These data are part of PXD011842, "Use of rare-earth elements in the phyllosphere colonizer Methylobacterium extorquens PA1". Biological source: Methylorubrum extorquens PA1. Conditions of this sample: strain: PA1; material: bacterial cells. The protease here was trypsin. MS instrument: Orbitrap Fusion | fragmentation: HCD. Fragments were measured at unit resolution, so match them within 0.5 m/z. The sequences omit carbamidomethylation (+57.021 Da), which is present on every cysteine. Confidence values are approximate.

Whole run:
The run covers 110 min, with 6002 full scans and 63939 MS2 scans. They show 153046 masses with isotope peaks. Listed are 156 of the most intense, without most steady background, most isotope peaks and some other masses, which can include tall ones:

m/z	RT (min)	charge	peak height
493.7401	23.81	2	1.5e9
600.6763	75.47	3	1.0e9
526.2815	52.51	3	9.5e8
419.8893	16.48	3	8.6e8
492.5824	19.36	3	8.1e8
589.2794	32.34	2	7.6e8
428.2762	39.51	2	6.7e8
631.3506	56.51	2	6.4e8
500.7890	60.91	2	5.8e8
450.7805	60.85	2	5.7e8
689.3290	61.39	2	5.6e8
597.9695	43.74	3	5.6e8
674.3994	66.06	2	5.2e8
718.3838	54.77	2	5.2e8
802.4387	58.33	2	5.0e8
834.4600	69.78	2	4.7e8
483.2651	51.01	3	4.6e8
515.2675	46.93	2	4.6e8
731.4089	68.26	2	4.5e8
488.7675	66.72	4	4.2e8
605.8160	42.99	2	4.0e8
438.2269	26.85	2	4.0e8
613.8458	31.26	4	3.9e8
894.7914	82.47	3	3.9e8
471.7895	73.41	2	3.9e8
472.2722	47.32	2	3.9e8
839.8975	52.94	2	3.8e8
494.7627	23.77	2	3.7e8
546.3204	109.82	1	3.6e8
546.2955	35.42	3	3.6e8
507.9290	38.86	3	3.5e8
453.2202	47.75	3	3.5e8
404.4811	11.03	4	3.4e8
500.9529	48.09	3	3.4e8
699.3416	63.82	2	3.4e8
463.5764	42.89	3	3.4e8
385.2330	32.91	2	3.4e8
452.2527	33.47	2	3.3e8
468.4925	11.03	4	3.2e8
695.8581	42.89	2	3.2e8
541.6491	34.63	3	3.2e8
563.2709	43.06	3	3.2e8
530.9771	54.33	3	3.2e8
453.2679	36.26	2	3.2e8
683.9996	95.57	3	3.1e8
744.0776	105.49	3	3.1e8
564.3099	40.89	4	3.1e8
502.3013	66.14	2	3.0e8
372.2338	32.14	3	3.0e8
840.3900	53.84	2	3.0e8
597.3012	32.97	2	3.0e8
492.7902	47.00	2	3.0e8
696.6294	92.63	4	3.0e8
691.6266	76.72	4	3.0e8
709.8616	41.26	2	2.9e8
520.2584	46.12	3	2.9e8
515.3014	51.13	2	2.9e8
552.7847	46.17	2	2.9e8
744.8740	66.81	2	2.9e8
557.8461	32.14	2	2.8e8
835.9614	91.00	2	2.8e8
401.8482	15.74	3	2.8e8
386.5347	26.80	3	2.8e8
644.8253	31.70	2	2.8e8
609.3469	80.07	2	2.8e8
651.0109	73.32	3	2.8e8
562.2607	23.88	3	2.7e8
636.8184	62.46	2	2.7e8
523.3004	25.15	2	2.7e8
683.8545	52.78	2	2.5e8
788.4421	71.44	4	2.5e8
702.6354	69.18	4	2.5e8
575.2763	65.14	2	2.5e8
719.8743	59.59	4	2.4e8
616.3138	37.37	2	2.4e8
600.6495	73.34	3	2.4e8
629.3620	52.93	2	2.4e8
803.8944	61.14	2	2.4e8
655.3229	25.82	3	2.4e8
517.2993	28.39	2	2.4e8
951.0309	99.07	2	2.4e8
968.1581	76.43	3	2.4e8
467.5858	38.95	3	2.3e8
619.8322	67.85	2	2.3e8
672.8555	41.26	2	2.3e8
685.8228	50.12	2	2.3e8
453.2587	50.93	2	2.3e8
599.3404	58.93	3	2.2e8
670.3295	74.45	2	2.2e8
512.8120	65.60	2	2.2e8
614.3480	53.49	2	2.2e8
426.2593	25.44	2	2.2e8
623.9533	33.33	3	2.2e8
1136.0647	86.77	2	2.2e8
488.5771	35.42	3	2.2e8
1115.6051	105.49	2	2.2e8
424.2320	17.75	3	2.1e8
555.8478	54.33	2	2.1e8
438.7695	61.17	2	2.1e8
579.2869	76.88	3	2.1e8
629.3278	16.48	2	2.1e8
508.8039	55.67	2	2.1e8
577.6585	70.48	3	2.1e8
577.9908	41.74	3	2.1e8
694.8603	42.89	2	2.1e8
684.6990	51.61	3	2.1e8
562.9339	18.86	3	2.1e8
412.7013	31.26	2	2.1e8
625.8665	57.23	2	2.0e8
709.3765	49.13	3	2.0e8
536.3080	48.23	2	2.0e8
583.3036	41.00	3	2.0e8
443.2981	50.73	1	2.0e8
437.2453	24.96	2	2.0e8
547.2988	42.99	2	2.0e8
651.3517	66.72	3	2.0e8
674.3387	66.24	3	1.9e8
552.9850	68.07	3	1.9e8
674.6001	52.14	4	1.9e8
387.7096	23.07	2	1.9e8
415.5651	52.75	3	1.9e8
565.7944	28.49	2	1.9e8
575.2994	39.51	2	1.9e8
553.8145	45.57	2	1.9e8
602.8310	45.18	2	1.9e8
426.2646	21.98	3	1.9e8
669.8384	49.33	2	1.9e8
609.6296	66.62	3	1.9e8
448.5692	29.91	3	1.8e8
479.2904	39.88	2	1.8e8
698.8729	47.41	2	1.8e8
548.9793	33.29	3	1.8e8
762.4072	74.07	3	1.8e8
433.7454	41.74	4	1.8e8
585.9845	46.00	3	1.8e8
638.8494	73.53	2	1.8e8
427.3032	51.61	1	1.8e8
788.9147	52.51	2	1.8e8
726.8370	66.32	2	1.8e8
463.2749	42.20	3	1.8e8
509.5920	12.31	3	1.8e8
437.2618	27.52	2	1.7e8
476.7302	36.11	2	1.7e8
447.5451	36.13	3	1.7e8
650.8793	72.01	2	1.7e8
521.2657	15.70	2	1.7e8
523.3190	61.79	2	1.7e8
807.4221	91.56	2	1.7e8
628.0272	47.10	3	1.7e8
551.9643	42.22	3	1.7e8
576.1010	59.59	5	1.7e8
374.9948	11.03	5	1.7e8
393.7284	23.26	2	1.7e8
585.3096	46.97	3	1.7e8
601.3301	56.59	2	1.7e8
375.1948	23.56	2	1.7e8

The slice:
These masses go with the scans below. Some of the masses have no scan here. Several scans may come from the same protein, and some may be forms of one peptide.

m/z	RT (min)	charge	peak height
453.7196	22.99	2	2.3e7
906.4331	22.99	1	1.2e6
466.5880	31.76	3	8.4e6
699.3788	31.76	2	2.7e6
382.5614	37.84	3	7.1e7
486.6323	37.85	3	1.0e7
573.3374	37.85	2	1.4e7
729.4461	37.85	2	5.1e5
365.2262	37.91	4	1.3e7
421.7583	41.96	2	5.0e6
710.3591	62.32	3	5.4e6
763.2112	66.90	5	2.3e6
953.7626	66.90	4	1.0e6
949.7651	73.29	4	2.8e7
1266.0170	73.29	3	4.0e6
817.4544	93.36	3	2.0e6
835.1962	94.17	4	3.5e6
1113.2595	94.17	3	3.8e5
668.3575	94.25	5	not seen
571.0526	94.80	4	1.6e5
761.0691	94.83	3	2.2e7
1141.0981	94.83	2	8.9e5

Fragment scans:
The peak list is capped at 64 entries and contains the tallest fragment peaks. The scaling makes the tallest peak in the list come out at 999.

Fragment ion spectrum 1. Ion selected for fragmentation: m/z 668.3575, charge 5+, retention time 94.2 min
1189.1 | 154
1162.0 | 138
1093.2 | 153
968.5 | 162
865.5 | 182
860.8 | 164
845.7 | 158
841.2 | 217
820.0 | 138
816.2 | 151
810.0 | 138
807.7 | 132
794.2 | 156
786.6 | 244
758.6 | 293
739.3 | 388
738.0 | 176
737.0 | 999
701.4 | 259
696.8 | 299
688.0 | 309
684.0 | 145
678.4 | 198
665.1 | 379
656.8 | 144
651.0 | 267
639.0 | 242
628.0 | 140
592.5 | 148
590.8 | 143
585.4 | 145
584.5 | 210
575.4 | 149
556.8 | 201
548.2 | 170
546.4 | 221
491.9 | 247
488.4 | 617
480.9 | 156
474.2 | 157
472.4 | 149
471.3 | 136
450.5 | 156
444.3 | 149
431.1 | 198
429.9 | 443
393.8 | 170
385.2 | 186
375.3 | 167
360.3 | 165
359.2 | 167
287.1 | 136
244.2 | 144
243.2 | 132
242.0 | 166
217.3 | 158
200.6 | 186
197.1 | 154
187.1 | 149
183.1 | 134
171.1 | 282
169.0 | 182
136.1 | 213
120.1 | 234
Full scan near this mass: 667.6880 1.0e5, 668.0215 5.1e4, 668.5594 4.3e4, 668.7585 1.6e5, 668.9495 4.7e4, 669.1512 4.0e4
Putative IDs:
#1 IEYDPNRTAFIALITFPDGKQSYILAPQR - 0.90
From: Large ribosomal subunit protein uL2 (rplB, A9W4Q4, Methylorubrum extorquens)
Fragment ions: F immonium 120.1; Y immonium 136.1; y3^2+ 200.6; y4 471.3; y5 584.5; prec-18^5+ 665.1; y13^2+ 737.0

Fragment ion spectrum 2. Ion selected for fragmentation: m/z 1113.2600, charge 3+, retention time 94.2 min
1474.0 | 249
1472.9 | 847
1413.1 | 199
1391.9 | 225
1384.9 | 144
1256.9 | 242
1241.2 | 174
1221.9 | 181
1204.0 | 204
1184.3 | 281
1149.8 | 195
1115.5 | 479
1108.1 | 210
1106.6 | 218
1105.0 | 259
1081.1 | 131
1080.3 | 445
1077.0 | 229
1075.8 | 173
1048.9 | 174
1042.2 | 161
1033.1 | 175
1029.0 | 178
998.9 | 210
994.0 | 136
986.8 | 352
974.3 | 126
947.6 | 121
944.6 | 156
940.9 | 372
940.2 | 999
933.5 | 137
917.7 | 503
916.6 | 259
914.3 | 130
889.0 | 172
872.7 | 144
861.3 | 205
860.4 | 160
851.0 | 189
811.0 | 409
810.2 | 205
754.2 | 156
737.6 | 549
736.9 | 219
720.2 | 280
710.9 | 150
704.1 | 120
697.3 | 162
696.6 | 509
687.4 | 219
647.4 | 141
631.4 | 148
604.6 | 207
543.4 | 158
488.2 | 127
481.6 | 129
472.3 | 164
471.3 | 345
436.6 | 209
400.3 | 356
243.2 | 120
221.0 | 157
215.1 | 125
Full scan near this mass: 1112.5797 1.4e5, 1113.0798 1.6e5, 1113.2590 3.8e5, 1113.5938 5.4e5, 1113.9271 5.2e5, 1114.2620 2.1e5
Putative IDs:
#1 IEYDPNRTAFIALITFPDGKQSYILAPQR - 0.99
From: Large ribosomal subunit protein uL2 (rplB, A9W4Q4, Methylorubrum extorquens)
Fragment ions: a2 215.1; b2 243.2; y3 400.3; y4 471.3; b10^2+ 604.6; b12^2+ 696.6; y6 697.3; b15-18^2+ 851.0; y15^2+ 861.3; y16^2+ 917.7; b16^2+ 933.5; y25^3+ 940.2; y8 947.6; y17^2+ 974.3; y9 or y28^3+ 1075.8; b12 1391.9; y13 1472.9; y13 isotope 1474.0

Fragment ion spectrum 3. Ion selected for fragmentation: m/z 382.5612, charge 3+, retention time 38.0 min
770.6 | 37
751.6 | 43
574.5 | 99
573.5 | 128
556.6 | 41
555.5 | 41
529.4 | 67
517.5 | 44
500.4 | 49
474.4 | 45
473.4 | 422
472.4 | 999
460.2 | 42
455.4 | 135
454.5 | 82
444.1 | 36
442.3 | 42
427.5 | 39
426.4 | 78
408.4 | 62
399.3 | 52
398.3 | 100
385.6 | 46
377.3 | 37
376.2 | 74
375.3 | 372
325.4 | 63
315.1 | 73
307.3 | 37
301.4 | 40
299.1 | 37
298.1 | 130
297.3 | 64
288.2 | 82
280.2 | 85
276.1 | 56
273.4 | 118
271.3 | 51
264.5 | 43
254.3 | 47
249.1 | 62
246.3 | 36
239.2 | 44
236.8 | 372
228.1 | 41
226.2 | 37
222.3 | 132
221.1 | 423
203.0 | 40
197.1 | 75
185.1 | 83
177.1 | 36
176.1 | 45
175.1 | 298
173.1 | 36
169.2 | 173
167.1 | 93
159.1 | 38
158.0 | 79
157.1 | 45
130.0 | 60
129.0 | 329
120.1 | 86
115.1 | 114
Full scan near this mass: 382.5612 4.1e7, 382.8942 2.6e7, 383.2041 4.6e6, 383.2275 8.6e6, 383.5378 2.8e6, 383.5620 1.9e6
Putative IDs:
#1 TFKPVTPSLR - 0.99
From: Large ribosomal subunit protein uL2 (rplB, A9W4Q4, Methylorubrum extorquens)
Fragment ions: F immonium 120.1; y1 175.1; a2 221.1; y4^2+ 236.8; b2 249.1; y2 288.2; y3 375.3; y4-17 455.4; y4 472.4; y4 isotope 473.4; y5 or b5 573.5

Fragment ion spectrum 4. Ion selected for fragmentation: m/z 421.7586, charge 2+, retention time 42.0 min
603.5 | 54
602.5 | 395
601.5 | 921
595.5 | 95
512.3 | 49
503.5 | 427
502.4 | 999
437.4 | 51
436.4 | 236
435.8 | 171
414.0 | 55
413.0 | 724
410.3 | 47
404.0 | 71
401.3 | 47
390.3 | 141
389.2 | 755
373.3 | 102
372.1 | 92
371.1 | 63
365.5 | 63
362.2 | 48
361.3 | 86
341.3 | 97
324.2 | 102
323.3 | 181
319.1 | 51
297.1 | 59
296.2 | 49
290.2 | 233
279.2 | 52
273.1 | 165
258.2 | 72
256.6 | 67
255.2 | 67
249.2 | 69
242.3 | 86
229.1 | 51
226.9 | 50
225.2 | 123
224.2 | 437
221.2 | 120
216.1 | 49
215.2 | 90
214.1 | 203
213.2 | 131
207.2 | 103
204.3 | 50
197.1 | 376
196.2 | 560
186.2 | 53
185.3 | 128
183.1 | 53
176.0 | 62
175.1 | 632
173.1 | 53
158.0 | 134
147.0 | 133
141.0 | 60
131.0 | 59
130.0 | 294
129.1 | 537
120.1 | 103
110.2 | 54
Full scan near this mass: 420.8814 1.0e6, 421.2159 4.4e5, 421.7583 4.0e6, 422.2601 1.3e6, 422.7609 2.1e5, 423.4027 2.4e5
Putative IDs:
#1 QLVLVDR - 0.99
From: Large ribosomal subunit protein uL2 (rplB, A9W4Q4, Methylorubrum extorquens)
Fragment ions: y1 175.1; a2 214.1; b2-18 224.2; b2 242.3; y2-17 273.1; y2 290.2; b3 341.3; y3 389.2; y3 isotope 390.3; prec-18^2+ 413.0; y4 502.4; y4 isotope 503.5; y5 601.5; y5 isotope 602.5

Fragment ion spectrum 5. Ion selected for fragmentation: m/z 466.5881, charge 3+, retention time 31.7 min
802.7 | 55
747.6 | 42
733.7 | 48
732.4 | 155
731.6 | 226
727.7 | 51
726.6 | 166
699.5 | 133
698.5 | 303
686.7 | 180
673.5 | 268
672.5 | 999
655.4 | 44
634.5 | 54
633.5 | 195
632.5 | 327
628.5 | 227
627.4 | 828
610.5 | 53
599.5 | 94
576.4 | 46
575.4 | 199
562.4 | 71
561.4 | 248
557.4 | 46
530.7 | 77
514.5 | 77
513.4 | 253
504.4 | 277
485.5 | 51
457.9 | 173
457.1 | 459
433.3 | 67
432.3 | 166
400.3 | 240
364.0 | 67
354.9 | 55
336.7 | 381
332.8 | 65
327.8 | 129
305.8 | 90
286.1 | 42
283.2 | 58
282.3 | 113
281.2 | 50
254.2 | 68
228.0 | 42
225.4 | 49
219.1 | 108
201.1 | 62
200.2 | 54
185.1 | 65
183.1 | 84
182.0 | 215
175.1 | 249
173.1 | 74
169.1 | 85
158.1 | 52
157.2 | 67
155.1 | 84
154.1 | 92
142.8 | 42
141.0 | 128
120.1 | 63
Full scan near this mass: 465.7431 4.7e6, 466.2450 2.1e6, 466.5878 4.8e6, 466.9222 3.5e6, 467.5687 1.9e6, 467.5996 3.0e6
Putative IDs:
#1 RENLNVPATVER - 0.99
From: Large ribosomal subunit protein uL2 (rplB, A9W4Q4, Methylorubrum extorquens)
Fragment ions: y6-18^2+ 327.8; y6^2+ 336.7; b6^2+ 364.0; b3 400.3; y4 504.4; b4 513.4; b4 isotope 514.5; y5 575.4; y5 isotope 576.4; b5-17 610.5; b5 627.4; b5 isotope 628.5; y6-17 655.4; y6 672.5; y6 isotope 673.5; b6 726.6; b6 isotope 727.7

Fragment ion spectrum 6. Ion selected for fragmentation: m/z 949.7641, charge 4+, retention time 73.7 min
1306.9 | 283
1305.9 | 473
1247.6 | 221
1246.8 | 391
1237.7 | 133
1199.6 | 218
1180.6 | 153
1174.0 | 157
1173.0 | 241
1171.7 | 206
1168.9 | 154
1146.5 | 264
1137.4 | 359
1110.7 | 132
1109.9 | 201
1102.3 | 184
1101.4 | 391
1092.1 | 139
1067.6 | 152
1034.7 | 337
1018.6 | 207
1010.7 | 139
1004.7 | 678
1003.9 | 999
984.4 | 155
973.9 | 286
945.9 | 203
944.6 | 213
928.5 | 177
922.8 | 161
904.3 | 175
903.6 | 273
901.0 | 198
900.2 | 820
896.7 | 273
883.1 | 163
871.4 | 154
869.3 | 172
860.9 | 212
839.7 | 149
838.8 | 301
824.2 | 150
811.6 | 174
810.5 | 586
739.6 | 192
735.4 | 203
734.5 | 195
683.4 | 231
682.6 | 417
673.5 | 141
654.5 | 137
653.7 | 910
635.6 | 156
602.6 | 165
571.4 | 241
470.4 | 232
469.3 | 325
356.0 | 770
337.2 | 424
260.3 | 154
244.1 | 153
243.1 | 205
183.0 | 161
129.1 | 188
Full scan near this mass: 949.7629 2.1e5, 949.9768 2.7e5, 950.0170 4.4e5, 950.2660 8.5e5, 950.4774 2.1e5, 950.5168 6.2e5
Putative IDs:
#1 LSPGDKVIAGESVDVKPGNAAPIGSMPVGTIVHNVELK - 0.90
From: Large ribosomal subunit protein uL2 (rplB, A9W4Q4, Methylorubrum extorquens)
Fragment ions: y2 260.3; y5 602.6; y12^2+ 653.7; b15^2+ or y22^3+ 734.5; y6 739.6; b8 or y24^3+ 810.5; y7 838.8; y7 isotope 839.7; b21^2+ 1003.9; b11 1067.6; y22^2+ 1101.4; y10 or y33^3+ 1109.9; b24^2+ 1137.4; b25-18^2+ 1171.7; y36^3+ 1199.6; y12 1305.9; y12 isotope 1306.9

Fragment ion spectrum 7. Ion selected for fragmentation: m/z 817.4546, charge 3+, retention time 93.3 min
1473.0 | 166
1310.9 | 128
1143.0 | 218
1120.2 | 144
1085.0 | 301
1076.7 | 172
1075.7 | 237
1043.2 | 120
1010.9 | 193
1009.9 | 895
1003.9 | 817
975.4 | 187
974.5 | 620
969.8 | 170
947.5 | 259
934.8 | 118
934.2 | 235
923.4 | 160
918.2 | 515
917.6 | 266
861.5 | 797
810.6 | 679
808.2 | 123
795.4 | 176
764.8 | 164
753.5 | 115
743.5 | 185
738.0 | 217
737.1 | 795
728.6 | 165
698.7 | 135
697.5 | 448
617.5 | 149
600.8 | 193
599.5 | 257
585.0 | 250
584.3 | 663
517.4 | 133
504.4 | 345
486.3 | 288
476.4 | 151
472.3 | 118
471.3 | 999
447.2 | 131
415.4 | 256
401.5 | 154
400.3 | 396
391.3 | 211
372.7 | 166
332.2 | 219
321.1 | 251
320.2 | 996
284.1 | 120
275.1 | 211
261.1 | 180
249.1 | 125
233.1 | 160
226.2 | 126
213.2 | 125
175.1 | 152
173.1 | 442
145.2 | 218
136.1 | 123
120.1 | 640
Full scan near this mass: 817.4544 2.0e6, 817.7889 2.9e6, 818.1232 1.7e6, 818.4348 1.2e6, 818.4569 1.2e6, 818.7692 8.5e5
Against scan 1, the neutral mass is about 887.41 Da lighter. Shared peaks include scan 1's y4, y5 and y13^2+.
Putative IDs:
#1 TAFIALITFPDGKQSYILAPQR - 0.99
From: Large ribosomal subunit protein uL2 (rplB, A9W4Q4, Methylorubrum extorquens)
Fragment ions: F immonium 120.1; Y immonium 136.1; a2 145.2; b2 173.1; y1 175.1; b3 320.2; y3 400.3; y4 471.3; y4 isotope 472.3; b5-18 486.3; b5 504.4; y5 584.3; b6-18 599.5; b6 617.5; y6 697.5; y6 isotope 698.7; y13^2+ 737.1; b14-18^2+ 743.5; y14^2+ 810.6; y16^2+ 917.6; b17^2+ 934.2; y8 947.5; y17^2+ 974.5; y18^2+ 1009.9; y9 or b10 1075.7

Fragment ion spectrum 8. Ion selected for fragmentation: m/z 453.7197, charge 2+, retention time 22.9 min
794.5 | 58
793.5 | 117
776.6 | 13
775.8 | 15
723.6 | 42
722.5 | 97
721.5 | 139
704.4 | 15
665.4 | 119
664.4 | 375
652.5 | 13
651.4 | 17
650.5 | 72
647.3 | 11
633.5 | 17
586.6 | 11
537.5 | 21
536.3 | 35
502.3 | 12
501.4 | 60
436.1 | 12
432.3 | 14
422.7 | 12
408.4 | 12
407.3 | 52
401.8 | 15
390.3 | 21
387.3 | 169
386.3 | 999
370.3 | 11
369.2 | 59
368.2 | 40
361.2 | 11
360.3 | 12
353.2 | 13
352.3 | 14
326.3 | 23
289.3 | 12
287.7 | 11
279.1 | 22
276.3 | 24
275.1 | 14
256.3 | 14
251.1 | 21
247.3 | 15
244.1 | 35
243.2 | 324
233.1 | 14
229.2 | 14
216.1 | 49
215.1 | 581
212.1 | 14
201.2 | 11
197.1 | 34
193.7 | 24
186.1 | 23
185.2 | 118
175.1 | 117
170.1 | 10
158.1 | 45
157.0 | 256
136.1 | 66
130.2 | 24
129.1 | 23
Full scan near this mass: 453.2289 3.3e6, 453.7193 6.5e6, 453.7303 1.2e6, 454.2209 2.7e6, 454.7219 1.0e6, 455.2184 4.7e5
Putative IDs:
#1 IEYDPNR - 0.99
From: Large ribosomal subunit protein uL2 (rplB, A9W4Q4, Methylorubrum extorquens)
Fragment ions: Y immonium 136.1; y1-18 157.0; y1 175.1; a2 215.1; b2 243.2; y3-18 368.2; y3-17 369.2; y3-17 isotope 370.3; y3 386.3; y3 isotope 387.3; y4 501.4; y4 isotope 502.3; y5 664.4; y5 isotope 665.4; y6 793.5; y6 isotope 794.5

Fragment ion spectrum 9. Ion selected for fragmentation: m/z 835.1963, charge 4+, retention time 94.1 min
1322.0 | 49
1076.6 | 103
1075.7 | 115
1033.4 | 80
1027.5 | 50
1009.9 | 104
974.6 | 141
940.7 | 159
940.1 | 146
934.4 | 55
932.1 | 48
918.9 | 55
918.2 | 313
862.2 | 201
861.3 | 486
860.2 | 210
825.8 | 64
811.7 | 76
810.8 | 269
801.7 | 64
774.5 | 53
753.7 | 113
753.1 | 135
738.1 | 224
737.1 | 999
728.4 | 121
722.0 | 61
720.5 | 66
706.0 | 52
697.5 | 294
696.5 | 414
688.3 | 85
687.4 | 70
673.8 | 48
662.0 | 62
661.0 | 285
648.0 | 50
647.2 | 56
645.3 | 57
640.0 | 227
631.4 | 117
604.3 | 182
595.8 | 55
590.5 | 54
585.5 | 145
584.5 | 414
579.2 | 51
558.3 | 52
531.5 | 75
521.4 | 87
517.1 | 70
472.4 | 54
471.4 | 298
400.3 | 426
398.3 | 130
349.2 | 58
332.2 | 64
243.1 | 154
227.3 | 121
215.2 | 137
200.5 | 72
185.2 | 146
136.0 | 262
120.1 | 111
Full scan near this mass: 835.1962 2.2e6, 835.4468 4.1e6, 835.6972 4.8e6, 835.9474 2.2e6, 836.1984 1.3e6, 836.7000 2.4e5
Same neutral mass as scan 2, in a different charge state and at about the same time. Shared peaks include that scan's b2, b10^2+, b12^2+, y3, y4, y6, y15^2+ and y25^3+.
Putative IDs:
#1 IEYDPNRTAFIALITFPDGKQSYILAPQR - 0.99
From: Large ribosomal subunit protein uL2 (rplB, A9W4Q4, Methylorubrum extorquens)
Fragment ions: F immonium 120.1; Y immonium 136.0; a2 215.2; b2 243.1; y6^2+ 349.2; y3 400.3; y4 471.4; y4 isotope 472.4; b4 521.4; y5 584.5; y5 isotope 585.5; b10^2+ 604.3; b11^2+ 661.0; b12^2+ 696.5; y6 697.5; y13^2+ 737.1; b13^2+ 753.1; y14^2+ 810.8; b15^2+ 860.2; y15^2+ 861.3; y25^3+ 940.1; y18^2+ 1009.9; y9 1075.7

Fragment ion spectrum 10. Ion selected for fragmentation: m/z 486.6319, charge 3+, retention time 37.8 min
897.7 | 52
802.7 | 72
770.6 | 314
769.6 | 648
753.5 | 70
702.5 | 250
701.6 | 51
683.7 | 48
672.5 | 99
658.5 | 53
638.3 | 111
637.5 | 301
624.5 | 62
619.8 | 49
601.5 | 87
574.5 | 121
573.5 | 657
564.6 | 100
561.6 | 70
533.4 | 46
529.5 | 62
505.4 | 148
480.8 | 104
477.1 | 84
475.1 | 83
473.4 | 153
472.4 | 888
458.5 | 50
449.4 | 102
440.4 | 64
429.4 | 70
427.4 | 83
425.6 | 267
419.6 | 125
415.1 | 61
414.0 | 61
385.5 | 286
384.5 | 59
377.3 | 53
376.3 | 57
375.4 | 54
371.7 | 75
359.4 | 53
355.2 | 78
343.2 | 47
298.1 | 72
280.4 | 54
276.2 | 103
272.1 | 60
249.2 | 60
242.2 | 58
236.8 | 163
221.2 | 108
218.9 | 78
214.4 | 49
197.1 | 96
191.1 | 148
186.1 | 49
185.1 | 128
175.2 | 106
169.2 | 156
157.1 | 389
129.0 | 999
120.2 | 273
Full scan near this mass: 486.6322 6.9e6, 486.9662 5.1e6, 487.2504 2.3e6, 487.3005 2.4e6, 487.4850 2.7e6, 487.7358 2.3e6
Against scan 3, this peptide measures about 312.21 Da heavier. Shared peaks include scan 3's y1, y3, y4 and y4^2+. Shifted by that mass: scan 3's b2 to 561.6 (b5 here).
Putative IDs:
#1 ALKTFKPVTPSLR - 0.99
From: Large ribosomal subunit protein uL2 (rplB, A9W4Q4, Methylorubrum extorquens)
Fragment ions: F immonium 120.2; y1 175.2; b2 185.1; y4^2+ 236.8; y3 375.4; y11^3+ 425.6; y8^2+ 449.4; y4 472.4; y4 isotope 473.4; prec-18^3+ 480.8; b5 561.6; y10-18^2+ 564.6; y5 or y10^2+ 573.5; y11^2+ 637.5; y6 672.5; y7 769.6; y7 isotope 770.6; y8 897.7

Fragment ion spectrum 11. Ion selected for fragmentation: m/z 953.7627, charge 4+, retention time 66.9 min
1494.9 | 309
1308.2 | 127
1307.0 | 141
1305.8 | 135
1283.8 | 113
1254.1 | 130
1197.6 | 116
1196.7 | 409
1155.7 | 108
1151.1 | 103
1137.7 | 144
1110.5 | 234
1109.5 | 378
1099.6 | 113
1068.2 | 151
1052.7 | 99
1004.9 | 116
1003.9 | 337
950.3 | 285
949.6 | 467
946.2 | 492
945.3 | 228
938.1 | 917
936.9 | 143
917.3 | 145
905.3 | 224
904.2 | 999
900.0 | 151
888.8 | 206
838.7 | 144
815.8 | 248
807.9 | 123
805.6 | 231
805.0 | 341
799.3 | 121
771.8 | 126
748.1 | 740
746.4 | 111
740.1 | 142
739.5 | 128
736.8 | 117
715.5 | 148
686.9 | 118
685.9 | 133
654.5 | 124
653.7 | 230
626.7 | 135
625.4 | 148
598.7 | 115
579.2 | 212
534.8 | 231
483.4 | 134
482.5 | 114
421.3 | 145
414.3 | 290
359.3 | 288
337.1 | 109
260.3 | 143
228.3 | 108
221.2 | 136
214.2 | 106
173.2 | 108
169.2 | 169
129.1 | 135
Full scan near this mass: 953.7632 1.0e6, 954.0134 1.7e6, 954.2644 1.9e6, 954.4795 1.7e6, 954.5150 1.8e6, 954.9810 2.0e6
Against scan 6, this peptide measures about 15.99 Da heavier. The peaks in common include scan 6's b21^2+, y2, y6, y12 and y12^2+.
Putative IDs:
#1 LSPGDKVIAGESVDVKPGNAAPIGSM(+15.99)PVGTIVHNVELK - 0.90
From: Large ribosomal subunit protein uL2 (rplB, A9W4Q4, Methylorubrum extorquens)
Fragment ions: y1-18 129.1; a2 173.2; y2 260.3; b4-18 337.1; y12^2+ 653.7; y6 739.5; y24^3+ 815.8; y17^2+ 904.2; prec-18^4+ 949.6; b21^2+ 1003.9; y9 1052.7; b23-18^2+ 1099.6; y10 or y22^2+ 1109.5; b26^2+ 1254.1; y12 1305.8

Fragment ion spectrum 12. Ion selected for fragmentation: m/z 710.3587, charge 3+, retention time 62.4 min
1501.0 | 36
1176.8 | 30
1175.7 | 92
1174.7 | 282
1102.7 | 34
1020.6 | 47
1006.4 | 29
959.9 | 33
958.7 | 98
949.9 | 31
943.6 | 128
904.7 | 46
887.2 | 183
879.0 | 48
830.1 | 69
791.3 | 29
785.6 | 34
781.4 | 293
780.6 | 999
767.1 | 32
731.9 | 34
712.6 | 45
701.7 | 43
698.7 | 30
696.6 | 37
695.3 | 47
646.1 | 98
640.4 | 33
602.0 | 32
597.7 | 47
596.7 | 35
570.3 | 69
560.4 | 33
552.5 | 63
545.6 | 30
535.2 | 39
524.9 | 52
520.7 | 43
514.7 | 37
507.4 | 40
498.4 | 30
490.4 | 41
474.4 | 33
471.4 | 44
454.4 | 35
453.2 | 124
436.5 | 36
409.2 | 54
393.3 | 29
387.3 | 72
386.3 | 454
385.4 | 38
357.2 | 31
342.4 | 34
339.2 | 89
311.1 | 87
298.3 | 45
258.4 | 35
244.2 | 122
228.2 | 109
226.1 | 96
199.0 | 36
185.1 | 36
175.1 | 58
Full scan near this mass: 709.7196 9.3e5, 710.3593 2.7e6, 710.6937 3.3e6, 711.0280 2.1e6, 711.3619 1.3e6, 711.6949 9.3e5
Putative IDs:
#1 ENLNVPATVERIEYDPNR - 0.99
From: Large ribosomal subunit protein uL2 (rplB, A9W4Q4, Methylorubrum extorquens)
Fragment ions: y1 175.1; b2-18 226.1; b2 244.2; b3-18 339.2; b3 357.2; y3 386.3; y3 isotope 387.3; b4-18 453.2; b4 471.4; b5 570.3; y10^2+ 646.1; y11^2+ 696.6; y12^2+ 731.9; y13^2+ 780.6; y14^2+ 830.1; y15^2+ 887.2; y16^2+ 943.6

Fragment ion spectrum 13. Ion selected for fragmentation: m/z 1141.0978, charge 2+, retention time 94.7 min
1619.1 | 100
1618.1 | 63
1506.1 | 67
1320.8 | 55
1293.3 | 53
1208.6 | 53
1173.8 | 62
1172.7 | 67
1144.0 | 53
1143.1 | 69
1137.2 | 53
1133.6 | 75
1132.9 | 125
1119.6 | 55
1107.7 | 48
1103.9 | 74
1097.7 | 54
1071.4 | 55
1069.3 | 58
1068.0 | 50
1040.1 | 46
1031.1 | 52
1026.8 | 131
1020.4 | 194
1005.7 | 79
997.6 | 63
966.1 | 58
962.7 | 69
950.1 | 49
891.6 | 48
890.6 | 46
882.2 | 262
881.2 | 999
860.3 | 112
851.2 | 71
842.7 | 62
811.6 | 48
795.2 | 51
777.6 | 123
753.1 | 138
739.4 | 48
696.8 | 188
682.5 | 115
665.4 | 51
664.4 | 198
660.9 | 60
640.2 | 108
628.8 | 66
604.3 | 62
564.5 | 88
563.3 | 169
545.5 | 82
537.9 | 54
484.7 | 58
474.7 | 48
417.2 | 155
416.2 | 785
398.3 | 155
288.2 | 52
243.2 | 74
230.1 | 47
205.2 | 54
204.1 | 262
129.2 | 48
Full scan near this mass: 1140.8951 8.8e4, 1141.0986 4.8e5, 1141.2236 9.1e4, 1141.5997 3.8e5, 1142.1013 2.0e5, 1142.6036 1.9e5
Compared with scan 9, this peptide measures about 1056.58 Da lighter. The peaks in common include scan 9's b2, b11^2+ and b13^2+.
Putative IDs:
#1 IEYDPNRTAFIALITFPDGK - 0.99
From: Large ribosomal subunit protein uL2 (rplB, A9W4Q4, Methylorubrum extorquens)
Fragment ions: y1-18 129.2; y2 204.1; b2 243.2; y4-18 398.3; y4 416.2; y4 isotope 417.2; y10^2+ 537.9; y5 563.3; b11^2+ 660.9; y6 664.4; y6 isotope 665.4; b13^2+ 753.1; y7 777.6; y16^2+ 881.2; y8 890.6; y18^2+ 1020.4; prec-17^2+ 1132.9; b11 1320.8

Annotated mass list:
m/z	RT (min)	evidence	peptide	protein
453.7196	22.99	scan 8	IEYDPNR	rplB
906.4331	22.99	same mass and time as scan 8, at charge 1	IEYDPNR	rplB
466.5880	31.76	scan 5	RENLNVPATVER	rplB
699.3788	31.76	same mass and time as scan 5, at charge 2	RENLNVPATVER	rplB
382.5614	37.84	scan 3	TFKPVTPSLR	rplB
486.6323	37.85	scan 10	ALKTFKPVTPSLR	rplB
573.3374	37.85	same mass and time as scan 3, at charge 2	TFKPVTPSLR	rplB
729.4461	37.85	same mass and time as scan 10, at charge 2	ALKTFKPVTPSLR	rplB
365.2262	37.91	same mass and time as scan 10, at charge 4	ALKTFKPVTPSLR	rplB
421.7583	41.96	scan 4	QLVLVDR	rplB
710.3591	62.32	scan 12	ENLNVPATVERIEYDPNR	rplB
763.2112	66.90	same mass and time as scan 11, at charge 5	LSPGDKVIAGESVDVKPGNAAPIGSM(+15.99)PVGTIVHNVELK	rplB
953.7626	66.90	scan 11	LSPGDKVIAGESVDVKPGNAAPIGSM(+15.99)PVGTIVHNVELK	rplB
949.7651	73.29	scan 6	LSPGDKVIAGESVDVKPGNAAPIGSMPVGTIVHNVELK	rplB
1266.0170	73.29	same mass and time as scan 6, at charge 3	LSPGDKVIAGESVDVKPGNAAPIGSMPVGTIVHNVELK	rplB
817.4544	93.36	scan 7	TAFIALITFPDGKQSYILAPQR	rplB
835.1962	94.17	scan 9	IEYDPNRTAFIALITFPDGKQSYILAPQR	rplB
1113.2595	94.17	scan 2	IEYDPNRTAFIALITFPDGKQSYILAPQR	rplB
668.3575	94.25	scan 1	IEYDPNRTAFIALITFPDGKQSYILAPQR	rplB
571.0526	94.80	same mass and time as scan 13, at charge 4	IEYDPNRTAFIALITFPDGK	rplB
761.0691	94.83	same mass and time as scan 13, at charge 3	IEYDPNRTAFIALITFPDGK	rplB
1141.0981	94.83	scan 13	IEYDPNRTAFIALITFPDGK	rplB

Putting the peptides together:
- Scans 1, 2, 3, 4, 5, 6, 7, 8, 9, 10, 11, 12 and 13: 10 peptides of Large ribosomal subunit protein uL2 (rplB, A9W4Q4, Methylorubrum extorquens). These scans cover residues 2-21 and 70-148 of its 278 residues.